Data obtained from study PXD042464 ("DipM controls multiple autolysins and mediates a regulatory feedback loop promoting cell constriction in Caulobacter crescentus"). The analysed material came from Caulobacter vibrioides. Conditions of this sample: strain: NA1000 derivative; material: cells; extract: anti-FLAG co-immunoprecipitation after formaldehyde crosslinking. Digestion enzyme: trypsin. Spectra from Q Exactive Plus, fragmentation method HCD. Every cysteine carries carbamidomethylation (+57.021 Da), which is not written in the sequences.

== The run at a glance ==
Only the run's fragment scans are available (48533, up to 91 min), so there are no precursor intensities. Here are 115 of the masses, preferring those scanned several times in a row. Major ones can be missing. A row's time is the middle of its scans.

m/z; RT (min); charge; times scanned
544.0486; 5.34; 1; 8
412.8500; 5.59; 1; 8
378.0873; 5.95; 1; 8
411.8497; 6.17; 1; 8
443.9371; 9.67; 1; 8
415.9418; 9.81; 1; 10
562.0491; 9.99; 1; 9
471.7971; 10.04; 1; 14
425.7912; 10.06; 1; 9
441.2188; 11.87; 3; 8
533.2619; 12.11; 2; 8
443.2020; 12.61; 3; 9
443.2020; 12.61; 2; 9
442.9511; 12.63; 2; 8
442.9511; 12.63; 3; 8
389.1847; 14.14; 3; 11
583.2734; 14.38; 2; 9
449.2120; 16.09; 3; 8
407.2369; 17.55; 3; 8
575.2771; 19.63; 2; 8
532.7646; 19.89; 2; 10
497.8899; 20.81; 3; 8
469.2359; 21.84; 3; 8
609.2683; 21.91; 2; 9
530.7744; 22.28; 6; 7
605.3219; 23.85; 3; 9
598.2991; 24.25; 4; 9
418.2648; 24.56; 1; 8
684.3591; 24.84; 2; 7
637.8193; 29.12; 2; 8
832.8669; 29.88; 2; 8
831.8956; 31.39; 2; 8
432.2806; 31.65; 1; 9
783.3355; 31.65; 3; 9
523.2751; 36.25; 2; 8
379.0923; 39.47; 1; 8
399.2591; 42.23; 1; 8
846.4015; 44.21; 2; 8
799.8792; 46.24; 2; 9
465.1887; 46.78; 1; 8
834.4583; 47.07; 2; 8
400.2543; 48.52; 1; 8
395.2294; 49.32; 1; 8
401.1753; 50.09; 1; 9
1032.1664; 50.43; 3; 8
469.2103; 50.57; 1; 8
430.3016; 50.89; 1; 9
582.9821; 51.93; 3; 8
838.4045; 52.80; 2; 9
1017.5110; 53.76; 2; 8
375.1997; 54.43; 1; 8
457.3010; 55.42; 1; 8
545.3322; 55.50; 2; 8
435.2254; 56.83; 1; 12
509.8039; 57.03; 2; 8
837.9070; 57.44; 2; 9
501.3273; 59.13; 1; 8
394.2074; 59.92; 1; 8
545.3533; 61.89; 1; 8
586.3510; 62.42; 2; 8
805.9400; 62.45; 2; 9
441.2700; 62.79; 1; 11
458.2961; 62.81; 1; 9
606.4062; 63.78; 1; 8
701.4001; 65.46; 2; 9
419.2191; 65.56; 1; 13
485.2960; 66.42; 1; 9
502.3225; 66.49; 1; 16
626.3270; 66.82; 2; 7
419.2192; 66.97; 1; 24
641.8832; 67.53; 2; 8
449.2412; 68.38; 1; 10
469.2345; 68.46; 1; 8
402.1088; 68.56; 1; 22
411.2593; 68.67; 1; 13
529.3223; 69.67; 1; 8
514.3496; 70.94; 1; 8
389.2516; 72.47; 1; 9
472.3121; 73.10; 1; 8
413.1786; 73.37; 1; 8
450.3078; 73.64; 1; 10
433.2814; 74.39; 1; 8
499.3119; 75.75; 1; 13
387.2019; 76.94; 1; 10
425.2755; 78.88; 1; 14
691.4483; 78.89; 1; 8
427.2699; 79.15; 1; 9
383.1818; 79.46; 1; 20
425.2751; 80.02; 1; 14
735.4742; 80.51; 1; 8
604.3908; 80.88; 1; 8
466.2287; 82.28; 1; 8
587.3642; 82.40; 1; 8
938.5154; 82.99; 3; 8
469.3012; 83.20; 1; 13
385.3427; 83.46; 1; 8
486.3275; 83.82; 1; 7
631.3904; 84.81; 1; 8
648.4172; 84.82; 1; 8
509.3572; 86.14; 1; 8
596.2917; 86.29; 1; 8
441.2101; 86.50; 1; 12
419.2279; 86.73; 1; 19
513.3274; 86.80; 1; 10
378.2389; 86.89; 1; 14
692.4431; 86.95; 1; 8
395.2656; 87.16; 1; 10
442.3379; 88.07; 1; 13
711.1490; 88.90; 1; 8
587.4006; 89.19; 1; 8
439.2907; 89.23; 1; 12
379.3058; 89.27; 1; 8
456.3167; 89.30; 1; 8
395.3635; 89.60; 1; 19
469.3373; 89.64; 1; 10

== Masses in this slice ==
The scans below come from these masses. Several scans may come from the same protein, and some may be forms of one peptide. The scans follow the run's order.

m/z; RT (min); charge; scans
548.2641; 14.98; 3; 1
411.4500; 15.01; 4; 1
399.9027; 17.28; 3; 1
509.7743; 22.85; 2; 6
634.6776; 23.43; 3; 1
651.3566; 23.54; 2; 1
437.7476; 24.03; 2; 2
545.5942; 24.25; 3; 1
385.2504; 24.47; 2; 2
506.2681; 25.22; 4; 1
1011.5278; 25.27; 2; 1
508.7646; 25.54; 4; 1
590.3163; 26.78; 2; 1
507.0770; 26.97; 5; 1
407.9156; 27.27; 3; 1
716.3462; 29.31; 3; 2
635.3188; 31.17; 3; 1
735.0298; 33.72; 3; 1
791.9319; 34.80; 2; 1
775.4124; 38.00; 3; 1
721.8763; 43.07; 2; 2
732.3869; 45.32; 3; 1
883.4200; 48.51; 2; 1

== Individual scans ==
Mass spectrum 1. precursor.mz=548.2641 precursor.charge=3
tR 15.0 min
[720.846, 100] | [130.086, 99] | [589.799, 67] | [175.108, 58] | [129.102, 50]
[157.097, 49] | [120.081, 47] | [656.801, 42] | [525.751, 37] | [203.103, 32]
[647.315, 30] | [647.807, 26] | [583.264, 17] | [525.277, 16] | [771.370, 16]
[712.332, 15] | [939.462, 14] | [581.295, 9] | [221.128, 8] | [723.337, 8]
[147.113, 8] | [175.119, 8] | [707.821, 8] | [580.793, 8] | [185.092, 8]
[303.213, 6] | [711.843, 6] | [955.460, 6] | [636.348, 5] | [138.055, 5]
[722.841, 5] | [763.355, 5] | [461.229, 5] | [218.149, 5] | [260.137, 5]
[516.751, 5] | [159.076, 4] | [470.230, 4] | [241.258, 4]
Putative IDs:
- TTFDEREQGFERK (prob. 0.99)
Assigned peaks: 147.11 = y1 +K; 303.21 = y2 +R; 636.35 = y5 +GFE; 525.28 = y8^2 +REQ; 589.80 = y9^2 +E; 647.32 = y10^2 +D; 720.85 = y11^2 +F; 771.37 = y12^2 +T; 203.10 = b2 +TT; 129.10 = y1-H2O; 130.09 = y1-NH3; 580.79 = y9-H2O^2; 711.84 = y11-H2O^2; 712.33 = y11-NH3^2; 185.09 = b2-H2O; 175.11 = a2; 120.08 = imm. F; 581.30 = y9-H2O^2 M+1

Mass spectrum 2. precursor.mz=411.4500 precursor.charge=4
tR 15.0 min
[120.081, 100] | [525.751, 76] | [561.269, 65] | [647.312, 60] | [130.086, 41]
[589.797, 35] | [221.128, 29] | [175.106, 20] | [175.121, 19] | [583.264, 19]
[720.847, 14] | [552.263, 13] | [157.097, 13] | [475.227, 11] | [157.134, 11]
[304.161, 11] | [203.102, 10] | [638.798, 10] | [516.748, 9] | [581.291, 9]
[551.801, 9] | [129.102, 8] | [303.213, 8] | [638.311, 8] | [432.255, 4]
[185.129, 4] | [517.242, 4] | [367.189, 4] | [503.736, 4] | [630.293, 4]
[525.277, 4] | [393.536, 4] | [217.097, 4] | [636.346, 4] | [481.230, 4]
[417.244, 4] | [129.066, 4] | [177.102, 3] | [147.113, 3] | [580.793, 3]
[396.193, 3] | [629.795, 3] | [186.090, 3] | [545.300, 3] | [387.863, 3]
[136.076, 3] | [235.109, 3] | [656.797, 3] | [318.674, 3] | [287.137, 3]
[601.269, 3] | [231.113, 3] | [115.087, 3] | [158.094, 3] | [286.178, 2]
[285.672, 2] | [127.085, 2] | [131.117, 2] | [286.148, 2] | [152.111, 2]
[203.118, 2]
Same neutral mass as scan 1, in a different charge state and at about the same time. Recurring here: that scan's b2, y1, y2, y5, y8^2, y9^2, y10^2 and y11^2.
Putative IDs:
- TTFDEREQGFERK (prob. 0.99)
Assigned peaks: 147.11 = y1 +K; 303.21 = y2 +R; 152.11 = y2^2; 432.26 = y3 +E; 636.35 = y5 +GF; 318.67 = y5^2; 525.28 = y8^2 +REQ; 589.80 = y9^2 +E; 393.54 = y9^3; 647.31 = y10^2 +D; 720.85 = y11^2 +F; 203.10 = b2 +TT; 129.10 = y1-H2O; 130.09 = y1-NH3; 580.79 = y9-H2O^2; 581.29 = y9-NH3^2; 638.31 = y10-H2O^2; 638.80 = y10-NH3^2; 175.11 = a2; 286.15 = int(ER); 120.08 = imm. F

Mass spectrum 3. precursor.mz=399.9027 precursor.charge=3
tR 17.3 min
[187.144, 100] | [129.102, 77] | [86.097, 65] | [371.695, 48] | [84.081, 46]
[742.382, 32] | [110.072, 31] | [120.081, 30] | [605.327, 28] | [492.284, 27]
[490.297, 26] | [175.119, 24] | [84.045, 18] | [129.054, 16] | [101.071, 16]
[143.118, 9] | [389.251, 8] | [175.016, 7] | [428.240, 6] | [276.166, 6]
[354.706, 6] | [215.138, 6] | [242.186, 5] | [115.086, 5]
Putative IDs:
- TLKIHDTLTR (prob. 0.99)
Assigned peaks: 175.12 = y1 +R; 276.17 = y2 +T; 389.25 = y3 +L; 490.30 = y4 +T; 605.33 = y5 +D; 742.38 = y6 +H; 371.70 = y6^2; 428.24 = y7^2 +I; 492.28 = y8^2 +K; 215.14 = b2 +TL; 354.71 = b6^2; 187.14 = a2; 242.19 = int(LK); 84.08 = imm. K-NH3; 86.10 = imm. L/I; 110.07 = imm. H

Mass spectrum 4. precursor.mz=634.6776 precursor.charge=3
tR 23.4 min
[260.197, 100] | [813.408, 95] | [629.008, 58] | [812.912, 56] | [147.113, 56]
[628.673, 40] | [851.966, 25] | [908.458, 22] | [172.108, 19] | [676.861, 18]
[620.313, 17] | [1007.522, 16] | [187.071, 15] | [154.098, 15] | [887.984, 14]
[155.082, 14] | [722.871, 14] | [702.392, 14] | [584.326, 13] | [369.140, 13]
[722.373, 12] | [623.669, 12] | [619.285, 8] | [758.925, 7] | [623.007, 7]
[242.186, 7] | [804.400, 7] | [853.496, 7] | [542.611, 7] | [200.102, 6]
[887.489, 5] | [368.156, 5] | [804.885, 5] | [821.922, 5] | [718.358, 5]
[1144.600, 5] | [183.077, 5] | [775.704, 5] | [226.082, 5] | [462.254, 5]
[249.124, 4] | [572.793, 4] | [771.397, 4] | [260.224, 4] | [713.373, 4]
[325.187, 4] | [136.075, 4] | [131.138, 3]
Putative IDs:
- QAGELHVHRVELASDLK (prob. 0.99)
Assigned peaks: 147.11 = y1 +K; 260.20 = y2 +L; 462.25 = y4 +SD; 584.33 = y10^2; 702.39 = y12^2 +HV; 758.93 = y13^2 +L; 851.97 = y15^2 +GE; 887.49 = y16^2 +A; 200.10 = b2 +QA; 821.92 = b15^2; 242.19 = y2-H2O; 183.08 = b2-NH3; 368.16 = b4-H2O; 369.14 = b4-NH3; 619.29 = b6-NH3; 718.36 = b7-NH3; 620.31 = b11-NH3^2; 676.86 = b12-NH3^2; 812.91 = b15-H2O^2; 813.41 = b15-NH3^2; 172.11 = a2; 628.67 = precursor-H2O^3; 629.01 = precursor-NH3^3; 187.07 = int(GE)

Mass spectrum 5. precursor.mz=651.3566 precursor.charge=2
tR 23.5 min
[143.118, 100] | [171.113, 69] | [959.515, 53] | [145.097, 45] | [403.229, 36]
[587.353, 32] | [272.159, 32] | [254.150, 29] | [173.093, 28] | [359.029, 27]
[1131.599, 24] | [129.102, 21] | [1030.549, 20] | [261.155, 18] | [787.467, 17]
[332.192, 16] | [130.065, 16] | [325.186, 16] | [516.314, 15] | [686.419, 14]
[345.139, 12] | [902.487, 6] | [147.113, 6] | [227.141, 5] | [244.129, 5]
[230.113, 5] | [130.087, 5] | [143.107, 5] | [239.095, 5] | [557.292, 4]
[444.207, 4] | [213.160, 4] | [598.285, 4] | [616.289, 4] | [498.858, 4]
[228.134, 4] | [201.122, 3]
Putative IDs:
- AVTAGDTVAIAANK (prob. 0.99)
Assigned peaks: 147.11 = y1 +K; 261.16 = y2 +N; 332.19 = y3 +A; 403.23 = y4 +A; 516.31 = y5 +I; 587.35 = y6 +A; 686.42 = y7 +V; 787.47 = y8 +T; 902.49 = y9 +D; 959.52 = y10 +G; 1030.55 = y11 +A; 1131.60 = y12 +T; 171.11 = b2 +AV; 272.16 = b3 +T; 616.29 = b7; 129.10 = y1-H2O; 130.09 = y1-NH3; 244.13 = y2-NH3; 254.15 = b3-H2O; 325.19 = b4-H2O; 598.29 = b7-H2O; 143.12 = a2; 145.10 = int(TA-CO); 173.09 = int(TA); 201.12 = int(VT); 230.11 = int(TAG); 345.14 = int(TAGD)

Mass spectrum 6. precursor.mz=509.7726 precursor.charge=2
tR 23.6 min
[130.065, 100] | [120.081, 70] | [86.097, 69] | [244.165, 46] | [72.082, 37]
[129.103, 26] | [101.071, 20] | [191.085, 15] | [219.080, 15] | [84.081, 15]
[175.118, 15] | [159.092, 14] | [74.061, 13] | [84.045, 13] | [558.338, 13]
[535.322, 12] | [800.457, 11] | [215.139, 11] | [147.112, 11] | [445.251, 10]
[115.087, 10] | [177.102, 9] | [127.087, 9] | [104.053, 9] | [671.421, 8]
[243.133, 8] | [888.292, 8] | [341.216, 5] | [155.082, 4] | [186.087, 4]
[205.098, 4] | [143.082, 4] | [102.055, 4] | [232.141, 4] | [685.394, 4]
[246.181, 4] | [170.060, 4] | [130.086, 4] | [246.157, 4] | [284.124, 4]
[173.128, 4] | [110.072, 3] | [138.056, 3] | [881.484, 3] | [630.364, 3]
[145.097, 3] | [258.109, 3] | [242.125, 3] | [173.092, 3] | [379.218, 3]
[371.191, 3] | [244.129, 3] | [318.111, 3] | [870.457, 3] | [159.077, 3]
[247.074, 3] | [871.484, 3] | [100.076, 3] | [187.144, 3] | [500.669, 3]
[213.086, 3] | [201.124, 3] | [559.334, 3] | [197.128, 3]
Putative IDs:
- M[Oxidation]AELLAQAR (prob. 0.99)
Assigned peaks: 175.12 = y1 +R; 246.16 = y2 +A; 445.25 = y4 +AQ; 558.34 = y5 +L; 671.42 = y6 +L; 800.46 = y7 +E; 871.48 = y8 +A; 219.08 = b2 +M[Oxidation]A; 155.08 = b2-CH4SO; 284.12 = b3-CH4SO; 191.09 = a2; 84.05 = imm. E-H2O; 86.10 = imm. L/I; 101.07 = imm. Q; 102.06 = imm. E; 104.05 = imm. M

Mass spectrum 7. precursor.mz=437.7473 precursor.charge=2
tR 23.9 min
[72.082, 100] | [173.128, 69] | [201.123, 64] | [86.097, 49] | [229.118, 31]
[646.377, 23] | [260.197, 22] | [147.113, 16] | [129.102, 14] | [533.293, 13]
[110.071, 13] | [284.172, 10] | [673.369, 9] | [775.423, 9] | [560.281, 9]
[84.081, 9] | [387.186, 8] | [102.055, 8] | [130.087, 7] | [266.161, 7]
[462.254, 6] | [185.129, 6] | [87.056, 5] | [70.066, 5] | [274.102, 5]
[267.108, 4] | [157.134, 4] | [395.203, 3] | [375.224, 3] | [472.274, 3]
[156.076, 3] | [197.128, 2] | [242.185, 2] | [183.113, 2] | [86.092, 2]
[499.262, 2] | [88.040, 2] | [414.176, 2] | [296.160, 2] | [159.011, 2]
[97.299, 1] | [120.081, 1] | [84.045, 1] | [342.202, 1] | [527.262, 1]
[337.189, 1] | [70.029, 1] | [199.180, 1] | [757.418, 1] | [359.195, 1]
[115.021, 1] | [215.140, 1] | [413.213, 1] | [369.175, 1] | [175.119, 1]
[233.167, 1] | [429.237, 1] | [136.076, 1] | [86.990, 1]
Compared with scan 4, this peptide measures about 1027.53 Da lighter. Shared peaks include that scan's y1, y2 and y4.
Putative IDs:
- VELASDLK (prob. 0.99)
Assigned peaks: 147.11 = y1 +K; 260.20 = y2 +L; 375.22 = y3 +D; 462.25 = y4 +S; 533.29 = y5 +A; 646.38 = y6 +L; 775.42 = y7 +E; 229.12 = b2 +VE; 342.20 = b3 +L; 129.10 = y1-H2O; 130.09 = y1-NH3; 242.19 = y2-H2O; 201.12 = a2; 429.24 = precursor-NH3^2; 157.13 = int(LA-CO); 185.13 = int(LA); 274.10 = int(ASD); 387.19 = int(LASD); 72.08 = imm. V; 84.05 = imm. E-H2O; 84.08 = imm. K-NH3; 86.10 = imm. L/I; 88.04 = imm. D; 102.06 = imm. E

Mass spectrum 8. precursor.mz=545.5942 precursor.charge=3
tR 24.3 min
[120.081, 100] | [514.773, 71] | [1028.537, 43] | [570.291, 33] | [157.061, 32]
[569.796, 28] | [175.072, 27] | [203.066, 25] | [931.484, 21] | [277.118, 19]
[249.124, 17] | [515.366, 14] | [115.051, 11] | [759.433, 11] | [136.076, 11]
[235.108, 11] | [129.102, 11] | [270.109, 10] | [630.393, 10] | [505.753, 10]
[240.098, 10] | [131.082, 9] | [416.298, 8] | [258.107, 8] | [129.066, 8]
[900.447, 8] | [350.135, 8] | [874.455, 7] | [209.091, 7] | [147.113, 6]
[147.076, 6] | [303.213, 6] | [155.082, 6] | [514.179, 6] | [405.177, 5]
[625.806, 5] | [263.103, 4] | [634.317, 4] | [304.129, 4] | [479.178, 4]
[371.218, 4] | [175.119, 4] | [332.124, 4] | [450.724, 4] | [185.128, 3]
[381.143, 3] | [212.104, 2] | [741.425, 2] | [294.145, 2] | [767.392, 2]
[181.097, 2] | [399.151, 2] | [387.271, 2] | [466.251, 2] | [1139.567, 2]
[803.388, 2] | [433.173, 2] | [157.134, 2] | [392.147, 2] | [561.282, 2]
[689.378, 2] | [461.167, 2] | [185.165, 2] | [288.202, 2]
Putative IDs:
- SDFEQPGDEDVLRK (prob. 0.99)
Assigned peaks: 147.11 = y1 +K; 303.21 = y2 +R; 416.30 = y3 +L; 515.37 = y4 +V; 630.39 = y5 +D; 759.43 = y6 +E; 874.46 = y7 +D; 931.48 = y8 +G; 466.25 = y8^2; 1028.54 = y9 +P; 514.77 = y9^2; 203.07 = b2 +SD; 350.14 = b3 +F; 479.18 = b4 +E; 129.10 = y1-H2O; 741.43 = y6-H2O; 371.22 = y6-H2O^2; 1139.57 = y10-NH3; 569.80 = y10-H2O^2; 570.29 = y10-NH3^2; 634.32 = y11-H2O^2; 332.12 = b3-H2O; 461.17 = b4-H2O; 175.07 = a2; 155.08 = int(PG); 235.11 = int(DF-CO); 240.10 = int(EQ-H2O); 249.12 = int(FE-CO); 258.11 = int(EQ); 263.10 = int(DF); 270.11 = int(PGD); 277.12 = int(FE); 392.15 = int(DFE); 399.15 = int(PGDE); 405.18 = int(FEQ); 514.18 = int(PGDED); 120.08 = imm. F

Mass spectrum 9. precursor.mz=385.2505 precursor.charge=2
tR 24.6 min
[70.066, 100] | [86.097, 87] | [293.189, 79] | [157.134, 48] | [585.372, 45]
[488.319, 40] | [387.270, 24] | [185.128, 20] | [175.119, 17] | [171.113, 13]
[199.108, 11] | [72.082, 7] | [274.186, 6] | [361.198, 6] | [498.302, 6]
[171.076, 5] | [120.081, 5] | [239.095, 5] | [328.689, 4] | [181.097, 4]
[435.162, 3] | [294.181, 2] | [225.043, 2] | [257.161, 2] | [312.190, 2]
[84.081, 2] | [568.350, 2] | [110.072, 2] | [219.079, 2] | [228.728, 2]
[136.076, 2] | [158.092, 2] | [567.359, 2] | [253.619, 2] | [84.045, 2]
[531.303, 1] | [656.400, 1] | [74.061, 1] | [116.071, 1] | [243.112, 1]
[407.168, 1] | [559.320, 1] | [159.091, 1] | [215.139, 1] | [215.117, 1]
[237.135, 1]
Putative IDs:
- LAPTLVR (prob. 0.99)
Assigned peaks: 175.12 = y1 +R; 274.19 = y2 +V; 387.27 = y3 +L; 488.32 = y4 +T; 585.37 = y5 +P; 293.19 = y5^2; 185.13 = b2 +LA; 158.09 = y1-NH3; 257.16 = y2-NH3; 567.36 = y5-H2O; 568.35 = y5-NH3; 157.13 = a2; 171.11 = int(PT-CO); 181.10 = int(PT-H2O); 199.11 = int(PT); 215.14 = int(TL); 294.18 = int(PTL-H2O); 312.19 = int(PTL); 70.07 = imm. P; 72.08 = imm. V; 74.06 = imm. T; 86.10 = imm. L/I

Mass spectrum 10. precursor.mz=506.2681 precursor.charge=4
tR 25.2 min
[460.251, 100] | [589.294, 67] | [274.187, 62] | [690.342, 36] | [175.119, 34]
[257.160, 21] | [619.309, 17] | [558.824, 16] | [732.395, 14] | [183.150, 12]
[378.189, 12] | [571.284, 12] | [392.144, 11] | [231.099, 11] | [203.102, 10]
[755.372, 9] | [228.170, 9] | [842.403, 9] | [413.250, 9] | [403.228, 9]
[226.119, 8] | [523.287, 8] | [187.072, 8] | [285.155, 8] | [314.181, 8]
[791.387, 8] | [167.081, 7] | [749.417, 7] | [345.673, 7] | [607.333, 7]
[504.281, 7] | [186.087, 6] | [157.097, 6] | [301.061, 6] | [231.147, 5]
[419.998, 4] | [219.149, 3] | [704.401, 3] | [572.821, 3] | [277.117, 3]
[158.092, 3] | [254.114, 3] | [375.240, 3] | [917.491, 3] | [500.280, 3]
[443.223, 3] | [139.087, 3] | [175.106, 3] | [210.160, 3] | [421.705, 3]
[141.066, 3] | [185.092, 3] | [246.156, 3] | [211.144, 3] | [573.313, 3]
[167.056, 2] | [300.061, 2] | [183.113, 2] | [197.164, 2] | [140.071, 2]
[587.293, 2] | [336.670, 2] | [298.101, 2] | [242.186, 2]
Putative IDs:
- KVFEDLKGAGVSTTEGEVR (prob. 0.99)
Assigned peaks: 175.12 = y1 +R; 274.19 = y2 +V; 403.23 = y3 +E; 460.25 = y4 +G; 589.29 = y5 +E; 690.34 = y6 +T; 345.67 = y6^2; 791.39 = y7 +T; 228.17 = b2 +KV; 375.24 = b3 +F; 504.28 = b4 +E; 619.31 = b5 +D; 732.40 = b6 +L; 523.29 = b10^2; 572.82 = b11^2 +V; 158.09 = y1-NH3; 257.16 = y2-NH3; 443.22 = y4-NH3; 571.28 = y5-H2O; 336.67 = y6-H2O^2; 210.16 = b2-H2O; 211.14 = b2-NH3; 607.33 = b12-H2O^2; 704.40 = a6; 157.10 = int(GV); 175.11 = int(TT-CO); 185.09 = int(TT-H2O); 186.09 = int(GAG); 187.07 = int(EG); 203.10 = int(TT); 231.10 = int(TE); 242.19 = int(LK); 277.12 = int(FE); 285.16 = int(GAGV); 314.18 = int(KGAG); 392.14 = int(FED)

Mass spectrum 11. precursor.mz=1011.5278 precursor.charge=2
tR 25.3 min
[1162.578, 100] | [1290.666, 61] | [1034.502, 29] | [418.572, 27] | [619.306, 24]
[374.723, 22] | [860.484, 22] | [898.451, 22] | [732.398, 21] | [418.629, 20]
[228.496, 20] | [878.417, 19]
Putative IDs:
- KVFEDLKGAGVSTTEGEVR (prob. 0.90)
Assigned peaks: 878.42 = y8; 1034.50 = y10 +GV; 1162.58 = y12 +GA; 1290.67 = y13 +K; 619.31 = b5; 732.40 = b6 +L; 860.48 = b7 +K

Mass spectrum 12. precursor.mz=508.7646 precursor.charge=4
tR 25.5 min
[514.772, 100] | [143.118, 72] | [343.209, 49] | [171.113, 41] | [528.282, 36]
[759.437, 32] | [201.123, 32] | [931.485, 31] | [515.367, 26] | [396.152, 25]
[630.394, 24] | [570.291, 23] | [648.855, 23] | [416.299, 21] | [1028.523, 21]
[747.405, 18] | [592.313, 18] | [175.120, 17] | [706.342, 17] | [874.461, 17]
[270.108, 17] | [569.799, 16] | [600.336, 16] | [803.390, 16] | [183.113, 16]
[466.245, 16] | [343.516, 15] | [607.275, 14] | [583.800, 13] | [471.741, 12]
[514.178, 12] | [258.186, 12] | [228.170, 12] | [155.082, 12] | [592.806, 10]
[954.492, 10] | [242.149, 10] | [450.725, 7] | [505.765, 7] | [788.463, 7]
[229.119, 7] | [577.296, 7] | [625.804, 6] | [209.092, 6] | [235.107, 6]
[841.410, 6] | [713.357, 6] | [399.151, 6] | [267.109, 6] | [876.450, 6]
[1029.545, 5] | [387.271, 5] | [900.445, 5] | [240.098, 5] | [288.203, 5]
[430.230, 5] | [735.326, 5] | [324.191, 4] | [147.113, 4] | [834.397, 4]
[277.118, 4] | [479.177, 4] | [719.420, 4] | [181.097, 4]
Against scan 8, this peptide measures about 397.27 Da heavier. Shared peaks include scan 8's y3, y4, y5, y6, y7, y8, y8^2 and y9^2. Moved by the same mass: scan 8's b2 to 600.34 (b6 here), b3 to 747.41 (b7 here), b4 to 876.45 (b8 here).
Putative IDs:
- AVVKSDFEQPGDEDVLRK (prob. 0.99)
Assigned peaks: 147.11 = y1 +K; 416.30 = y3 +LR; 515.37 = y4 +V; 258.19 = y4^2; 630.39 = y5 +D; 759.44 = y6 +E; 874.46 = y7 +D; 931.49 = y8 +G; 466.25 = y8^2; 514.77 = y9^2 +P; 343.52 = y9^3; 171.11 = b2 +AV; 600.34 = b6; 747.41 = b7 +F; 876.45 = b8 +E; 505.77 = y9-H2O^2; 569.80 = y10-H2O^2; 570.29 = y10-NH3^2; 143.12 = a2; 155.08 = int(PG); 228.17 = int(VK); 270.11 = int(PGD); 277.12 = int(FE); 399.15 = int(PGDE); 430.23 = int(VKSD); 479.18 = int(SDFE); 514.18 = int(PGDED)

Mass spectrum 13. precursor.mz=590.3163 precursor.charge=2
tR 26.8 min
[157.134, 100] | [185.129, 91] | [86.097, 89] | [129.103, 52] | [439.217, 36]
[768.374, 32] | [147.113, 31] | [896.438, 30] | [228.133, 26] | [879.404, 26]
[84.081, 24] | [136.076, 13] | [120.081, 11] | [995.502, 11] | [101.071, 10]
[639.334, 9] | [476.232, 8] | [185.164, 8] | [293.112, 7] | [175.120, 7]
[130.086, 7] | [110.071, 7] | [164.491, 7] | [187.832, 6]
Putative IDs:
- ALVQESIYEK (prob. 0.99)
Assigned peaks: 147.11 = y1 +K; 439.22 = y3 +YE; 639.33 = y5 +SI; 768.37 = y6 +E; 896.44 = y7 +Q; 995.50 = y8 +V; 185.13 = b2 +AL; 129.10 = y1-H2O; 130.09 = y1-NH3; 879.40 = y7-NH3; 157.13 = a2; 228.13 = int(VQ); 293.11 = int(YE); 84.08 = imm. K-NH3; 86.10 = imm. L/I; 101.07 = imm. Q; 136.08 = imm. Y

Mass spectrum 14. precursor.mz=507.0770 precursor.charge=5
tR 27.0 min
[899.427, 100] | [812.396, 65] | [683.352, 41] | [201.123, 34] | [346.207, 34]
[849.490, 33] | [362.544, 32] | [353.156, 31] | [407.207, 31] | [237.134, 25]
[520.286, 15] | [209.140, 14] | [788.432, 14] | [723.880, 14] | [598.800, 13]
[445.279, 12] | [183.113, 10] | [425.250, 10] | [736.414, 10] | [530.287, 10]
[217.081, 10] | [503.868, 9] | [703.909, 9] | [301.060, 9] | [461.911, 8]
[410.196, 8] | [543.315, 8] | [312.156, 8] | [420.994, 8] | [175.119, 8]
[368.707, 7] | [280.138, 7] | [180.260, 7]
Putative IDs:
- SNHSAAHLVHAALHHVLGPHVAQK (prob. 0.90)
Assigned peaks: 346.21 = y3 +AQK; 445.28 = y4 +V; 736.41 = y7 +GPH; 368.71 = y7^2; 849.49 = y8 +L; 425.25 = y8^2; 543.32 = y10^2 +HV; 362.54 = y10^3; 703.91 = y13^2 +ALH; 353.16 = b7^2; 598.80 = b12^2; 723.88 = b14^2 +LH; 280.14 = int(AAH)
Likely co-fragmented peptide: ISEYIMTR [z=2] - 175.12 = y1; 201.12 = b2; 407.21 = y3; 683.35 = y5; 812.40 = y6; 899.43 = y7

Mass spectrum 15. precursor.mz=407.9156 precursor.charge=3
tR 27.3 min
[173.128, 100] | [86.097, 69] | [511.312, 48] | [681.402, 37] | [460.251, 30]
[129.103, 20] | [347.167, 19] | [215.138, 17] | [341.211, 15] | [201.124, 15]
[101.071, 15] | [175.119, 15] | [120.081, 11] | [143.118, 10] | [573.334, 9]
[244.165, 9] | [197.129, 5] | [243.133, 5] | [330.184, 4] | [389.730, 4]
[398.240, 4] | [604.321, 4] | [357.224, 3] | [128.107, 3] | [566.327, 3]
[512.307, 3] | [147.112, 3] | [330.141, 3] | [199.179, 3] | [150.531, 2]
Putative IDs:
- TVSLRVPAGPPK (prob. 0.90)
Assigned peaks: 147.11 = y1 +K; 244.17 = y2 +P; 398.24 = y4 +GP; 566.33 = y6 +PA; 511.31 = y10^2; 341.21 = y10^3; 201.12 = b2 +TV; 129.10 = y1-H2O; 173.13 = a2; 197.13 = int(VP); 357.22 = int(SLR); 86.10 = imm. L/I

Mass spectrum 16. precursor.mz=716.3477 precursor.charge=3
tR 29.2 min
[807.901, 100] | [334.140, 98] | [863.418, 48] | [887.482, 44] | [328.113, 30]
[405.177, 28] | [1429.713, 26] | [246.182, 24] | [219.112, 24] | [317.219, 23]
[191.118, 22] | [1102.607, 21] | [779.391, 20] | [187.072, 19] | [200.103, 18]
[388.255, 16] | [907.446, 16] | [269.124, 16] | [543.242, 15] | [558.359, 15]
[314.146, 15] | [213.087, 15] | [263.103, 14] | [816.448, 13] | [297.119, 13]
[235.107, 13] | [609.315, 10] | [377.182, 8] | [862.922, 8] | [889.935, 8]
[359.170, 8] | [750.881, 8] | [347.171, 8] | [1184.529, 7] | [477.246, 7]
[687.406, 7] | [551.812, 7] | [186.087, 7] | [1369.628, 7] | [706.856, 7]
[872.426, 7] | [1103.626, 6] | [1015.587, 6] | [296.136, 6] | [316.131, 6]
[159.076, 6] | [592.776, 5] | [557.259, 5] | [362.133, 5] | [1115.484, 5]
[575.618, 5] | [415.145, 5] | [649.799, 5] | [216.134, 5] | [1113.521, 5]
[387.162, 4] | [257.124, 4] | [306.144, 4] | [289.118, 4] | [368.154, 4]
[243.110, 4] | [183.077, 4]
Putative IDs:
- ADFAQGGAPDDSKAEEGLAAVK (prob. 0.99)
Assigned peaks: 246.18 = y2 +VK; 317.22 = y3 +A; 388.26 = y4 +A; 558.36 = y6 +GL; 687.41 = y7 +E; 816.45 = y8 +E; 887.48 = y9 +A; 1015.59 = y10 +K; 1102.61 = y11 +S; 551.81 = y11^2; 609.32 = y12^2 +D; 1429.71 = y14 +PD; 750.88 = y15^2 +A; 779.39 = y16^2 +G; 807.90 = y17^2 +G; 907.45 = y19^2 +AQ; 187.07 = b2 +AD; 334.14 = b3 +F; 405.18 = b4 +A; 706.86 = y14-NH3^2; 862.92 = y18-H2O^2; 863.42 = y18-NH3^2; 316.13 = b3-H2O; 387.16 = b4-H2O; 159.08 = a2; 306.14 = a3; 377.18 = a4; 186.09 = int(QG); 191.12 = int(FA-CO); 200.10 = int(AQ); 213.09 = int(PD); 216.13 = int(SK); 219.11 = int(FA); 235.11 = int(DF-CO); 243.11 = int(QGG); 257.12 = int(AQG); 263.10 = int(DF); 314.15 = int(AQGG); 328.11 = int(PDD); 347.17 = int(FAQ); 415.15 = int(PDDS); 543.24 = int(PDDSK)

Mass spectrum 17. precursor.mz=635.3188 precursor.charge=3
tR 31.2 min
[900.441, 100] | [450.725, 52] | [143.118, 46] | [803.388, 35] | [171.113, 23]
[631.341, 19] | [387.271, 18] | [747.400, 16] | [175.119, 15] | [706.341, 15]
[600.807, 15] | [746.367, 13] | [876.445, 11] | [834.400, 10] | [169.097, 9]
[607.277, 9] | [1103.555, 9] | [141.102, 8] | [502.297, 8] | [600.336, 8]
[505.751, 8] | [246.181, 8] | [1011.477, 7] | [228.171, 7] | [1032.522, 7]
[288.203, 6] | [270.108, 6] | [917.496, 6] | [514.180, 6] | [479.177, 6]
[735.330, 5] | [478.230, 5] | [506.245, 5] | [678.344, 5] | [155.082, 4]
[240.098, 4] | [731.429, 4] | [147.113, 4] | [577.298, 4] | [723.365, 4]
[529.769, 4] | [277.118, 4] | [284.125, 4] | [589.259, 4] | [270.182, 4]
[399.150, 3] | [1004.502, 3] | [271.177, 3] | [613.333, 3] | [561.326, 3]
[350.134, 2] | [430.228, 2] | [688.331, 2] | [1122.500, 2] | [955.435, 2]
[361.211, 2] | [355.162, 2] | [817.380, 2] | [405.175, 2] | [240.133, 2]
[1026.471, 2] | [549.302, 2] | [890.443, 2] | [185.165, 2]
Compared with scan 12, the neutral mass is about 128.09 Da lighter. Shared peaks include that scan's b2, b6, b7 and b8. Moved by the same mass: scan 12's y3 to 288.20 (y2 here), y4 to 387.27 (y3 here), y5 to 502.30 (y4 here), y6 to 631.34 (y5 here), y7 to 746.37 (y6 here).
Putative IDs:
- AVVKSDFEQPGDEDVLR (prob. 0.99)
Assigned peaks: 175.12 = y1 +R; 288.20 = y2 +L; 387.27 = y3 +V; 502.30 = y4 +D; 631.34 = y5 +E; 746.37 = y6 +D; 803.39 = y7 +G; 900.44 = y8 +P; 450.73 = y8^2; 171.11 = b2 +AV; 270.18 = b3 +V; 600.34 = b6 +KSD; 747.40 = b7 +F; 876.45 = b8 +E; 1004.50 = b9 +Q; 271.18 = y2-NH3; 613.33 = y5-H2O; 1011.48 = y9-NH3; 505.75 = y9-H2O^2; 506.25 = y9-NH3^2; 143.12 = a2; 155.08 = int(PG); 228.17 = int(VK); 270.11 = int(PGD); 277.12 = int(FE); 350.13 = int(SDF); 355.16 = int(EQP); 399.15 = int(PGDE); 405.18 = int(FEQ); 430.23 = int(VKSD); 478.23 = int(KSDF); 479.18 = int(SDFE); 514.18 = int(PGDED)

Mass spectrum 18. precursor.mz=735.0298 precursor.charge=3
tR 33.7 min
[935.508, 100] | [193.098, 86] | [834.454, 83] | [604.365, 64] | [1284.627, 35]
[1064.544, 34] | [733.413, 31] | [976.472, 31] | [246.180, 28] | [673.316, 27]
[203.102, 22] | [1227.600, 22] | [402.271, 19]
Putative IDs:
- EKAGATDFVGYETTETTGVVK (prob. 0.99)
Assigned peaks: 246.18 = y2 +VK; 402.27 = y4 +GV; 604.37 = y6 +TT; 733.41 = y7 +E; 834.45 = y8 +T; 935.51 = y9 +T; 1064.54 = y10 +E; 1227.60 = y11 +Y; 1284.63 = y12 +G; 673.32 = b7; 976.47 = b10 +FVG; 203.10 = int(TT)

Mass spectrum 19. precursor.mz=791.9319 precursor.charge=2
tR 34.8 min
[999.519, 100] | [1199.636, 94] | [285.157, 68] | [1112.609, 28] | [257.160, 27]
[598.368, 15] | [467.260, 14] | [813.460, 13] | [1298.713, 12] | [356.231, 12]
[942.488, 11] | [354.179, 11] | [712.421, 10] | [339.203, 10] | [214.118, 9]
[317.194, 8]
Putative IDs:
- VGGAVSLGETNPALAAR (prob. 0.99)
Assigned peaks: 317.19 = y3 +AAR; 598.37 = y6 +PAL; 712.42 = y7 +N; 813.46 = y8 +T; 942.49 = y9 +E; 999.52 = y10 +G; 1112.61 = y11 +L; 1199.64 = y12 +S; 1298.71 = y13 +V; 214.12 = b3 +VGG; 285.16 = b4 +A; 257.16 = a4

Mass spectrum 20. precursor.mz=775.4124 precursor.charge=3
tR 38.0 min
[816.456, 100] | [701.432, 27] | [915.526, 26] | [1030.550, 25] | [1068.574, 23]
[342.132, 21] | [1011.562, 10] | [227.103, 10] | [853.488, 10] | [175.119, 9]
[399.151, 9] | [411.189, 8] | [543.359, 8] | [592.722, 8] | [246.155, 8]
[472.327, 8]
Putative IDs:
- KQLALGGGGAASGPEDVN[Deamidated]GTALIAR (prob. 0.90)
Assigned peaks: 175.12 = y1 +R; 246.16 = y2 +A; 472.33 = y4 +LI; 543.36 = y5 +A; 701.43 = y7 +GT; 816.46 = y8 +N[Deamidated]; 915.53 = y9 +V; 1030.55 = y10 +D; 853.49 = b10; 1011.56 = b12 +AS; 1068.57 = b13 +G; 227.10 = int(PE); 342.13 = int(PED); 399.15 = int(GPED)

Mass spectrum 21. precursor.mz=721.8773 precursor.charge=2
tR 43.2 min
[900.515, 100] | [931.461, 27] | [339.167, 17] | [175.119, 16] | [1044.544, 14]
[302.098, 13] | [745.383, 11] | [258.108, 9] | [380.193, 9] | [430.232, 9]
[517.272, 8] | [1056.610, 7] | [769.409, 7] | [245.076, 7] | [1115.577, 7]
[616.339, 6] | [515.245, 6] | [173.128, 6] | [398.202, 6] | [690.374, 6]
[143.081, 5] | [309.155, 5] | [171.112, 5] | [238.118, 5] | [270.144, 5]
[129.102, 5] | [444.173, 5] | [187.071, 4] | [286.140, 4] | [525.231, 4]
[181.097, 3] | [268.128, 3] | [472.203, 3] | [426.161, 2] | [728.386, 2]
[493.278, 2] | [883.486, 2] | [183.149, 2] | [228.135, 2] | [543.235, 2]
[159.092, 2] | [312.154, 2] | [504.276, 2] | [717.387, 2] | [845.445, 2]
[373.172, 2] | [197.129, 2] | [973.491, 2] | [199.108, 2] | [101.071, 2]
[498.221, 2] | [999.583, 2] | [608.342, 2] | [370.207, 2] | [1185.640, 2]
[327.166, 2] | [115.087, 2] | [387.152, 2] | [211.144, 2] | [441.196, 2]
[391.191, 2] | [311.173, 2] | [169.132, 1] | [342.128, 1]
Putative IDs:
- AADEGVPISVITDR (prob. 0.99)
Assigned peaks: 175.12 = y1 +R; 391.19 = y3 +TD; 504.28 = y4 +I; 690.37 = y6 +SV; 900.52 = y8 +PI; 999.58 = y9 +V; 1056.61 = y10 +G; 1185.64 = y11 +E; 143.08 = b2 +AA; 258.11 = b3 +D; 387.15 = b4 +E; 444.17 = b5 +G; 543.24 = b6 +V; 883.49 = y8-NH3; 426.16 = b5-H2O; 525.23 = b6-H2O; 115.09 = a2; 515.25 = a6; 169.13 = int(VP-CO); 183.15 = int(PI-CO); 187.07 = int(AD); 197.13 = int(VP); 211.14 = int(PI); 245.08 = int(DE); 268.13 = int(EGV-H2O); 286.14 = int(EGV); 302.10 = int(DEG)

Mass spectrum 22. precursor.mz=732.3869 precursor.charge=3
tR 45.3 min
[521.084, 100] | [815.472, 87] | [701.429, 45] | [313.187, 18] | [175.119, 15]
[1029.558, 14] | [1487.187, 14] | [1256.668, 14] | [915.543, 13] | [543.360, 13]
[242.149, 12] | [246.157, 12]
Against scan 20, the neutral mass is about 129.08 Da lighter. Recurring here: that scan's y1, y2, y5 and y7.
Putative IDs:
- QLALGGGGAASGPEDVNGTALIAR (prob. 0.90)
Assigned peaks: 175.12 = y1 +R; 246.16 = y2 +A; 543.36 = y5 +ALI; 701.43 = y7 +GT; 815.47 = y8 +N; 1029.56 = y10 +DV; 242.15 = b2 +QL; 313.19 = b3 +A

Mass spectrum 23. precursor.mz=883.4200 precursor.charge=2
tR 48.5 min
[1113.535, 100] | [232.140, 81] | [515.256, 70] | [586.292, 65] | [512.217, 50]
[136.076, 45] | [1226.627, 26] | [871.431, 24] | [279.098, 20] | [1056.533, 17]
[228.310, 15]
Putative IDs:
- YDNFIGGQWVAPADGR (prob. 0.99)
Assigned peaks: 232.14 = y2 +GR; 515.26 = y5 +PAD; 586.29 = y6 +A; 871.43 = y8 +WV; 1056.53 = y10 +GQ; 1113.54 = y11 +G; 1226.63 = y12 +I; 279.10 = b2 +YD; 136.08 = imm. Y

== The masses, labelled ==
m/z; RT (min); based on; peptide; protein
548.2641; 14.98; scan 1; TTFDEREQGFERK; DUF1476 domain-containing protein (A0A0H3CAW0)
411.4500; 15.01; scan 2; TTFDEREQGFERK; DUF1476 domain-containing protein (A0A0H3CAW0)
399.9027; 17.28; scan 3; TLKIHDTLTR; cysS
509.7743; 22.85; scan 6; M[Oxidation]AELLAQAR; DUF1476 domain-containing protein (A0A0H3CAW0)
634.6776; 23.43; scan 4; QAGELHVHRVELASDLK; alaS
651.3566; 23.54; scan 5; AVTAGDTVAIAANK; cysS
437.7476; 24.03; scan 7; VELASDLK; alaS
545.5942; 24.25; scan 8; SDFEQPGDEDVLRK; DUF1476 domain-containing protein (A0A0H3CAW0)
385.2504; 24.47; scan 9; LAPTLVR; alaS
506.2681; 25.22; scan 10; KVFEDLKGAGVSTTEGEVR; DUF1476 domain-containing protein (A0A0H3CAW0)
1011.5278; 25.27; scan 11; KVFEDLKGAGVSTTEGEVR; DUF1476 domain-containing protein (A0A0H3CAW0)
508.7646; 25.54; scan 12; AVVKSDFEQPGDEDVLRK; DUF1476 domain-containing protein (A0A0H3CAW0)
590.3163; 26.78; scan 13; ALVQESIYEK; Aldehyde dehydrogenase (A0A0H3CCV8)
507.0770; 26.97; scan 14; SNHSAAHLVHAALHHVLGPHVAQK; alaS
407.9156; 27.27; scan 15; TVSLRVPAGPPK; glnA3
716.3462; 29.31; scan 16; ADFAQGGAPDDSKAEEGLAAVK; alaS
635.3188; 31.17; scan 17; AVVKSDFEQPGDEDVLR; DUF1476 domain-containing protein (A0A0H3CAW0)
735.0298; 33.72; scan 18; EKAGATDFVGYETTETTGVVK; alaS
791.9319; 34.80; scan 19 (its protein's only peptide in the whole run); VGGAVSLGETNPALAAR; Uncharacterized protein (A0A0H3CE94) (rests on one peptide)
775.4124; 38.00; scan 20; KQLALGGGGAASGPEDVN[Deamidated]GTALIAR; alaS
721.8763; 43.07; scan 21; AADEGVPISVITDR; cysS
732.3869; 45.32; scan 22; QLALGGGGAASGPEDVNGTALIAR; alaS
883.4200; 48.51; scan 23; YDNFIGGQWVAPADGR; Aldehyde dehydrogenase (A0A0H3CCV8)

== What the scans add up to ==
- Scans 1, 2, 6, 8, 10, 11, 12 and 17: 6 peptides of DUF1476 domain-containing protein (CCNA_02575, A0A0H3CAW0). These scans cover residues 2-14, 52-87 and 90-98 of its 104 residues.
- Scans 3, 5 and 21: 3 peptides of Cysteine--tRNA ligase (cysS, B8GZS3). These scans cover residues 2-11, 81-94 and 371-384 of its 463 residues.
- Scans 4, 7, 9, 14, 16, 18, 20 and 22: 8 peptides of Alanine--tRNA ligase (alaS, Q9A5C1). These scans cover residues 326-332, 450-470, 526-542, 561-584, 758-782 and 854-875 of its 880 residues.
- Scans 13 and 23: 2 peptides of Aldehyde dehydrogenase (CCNA_03695, A0A0H3CCV8). These scans cover residues 19-34 and 307-316 of its 506 residues.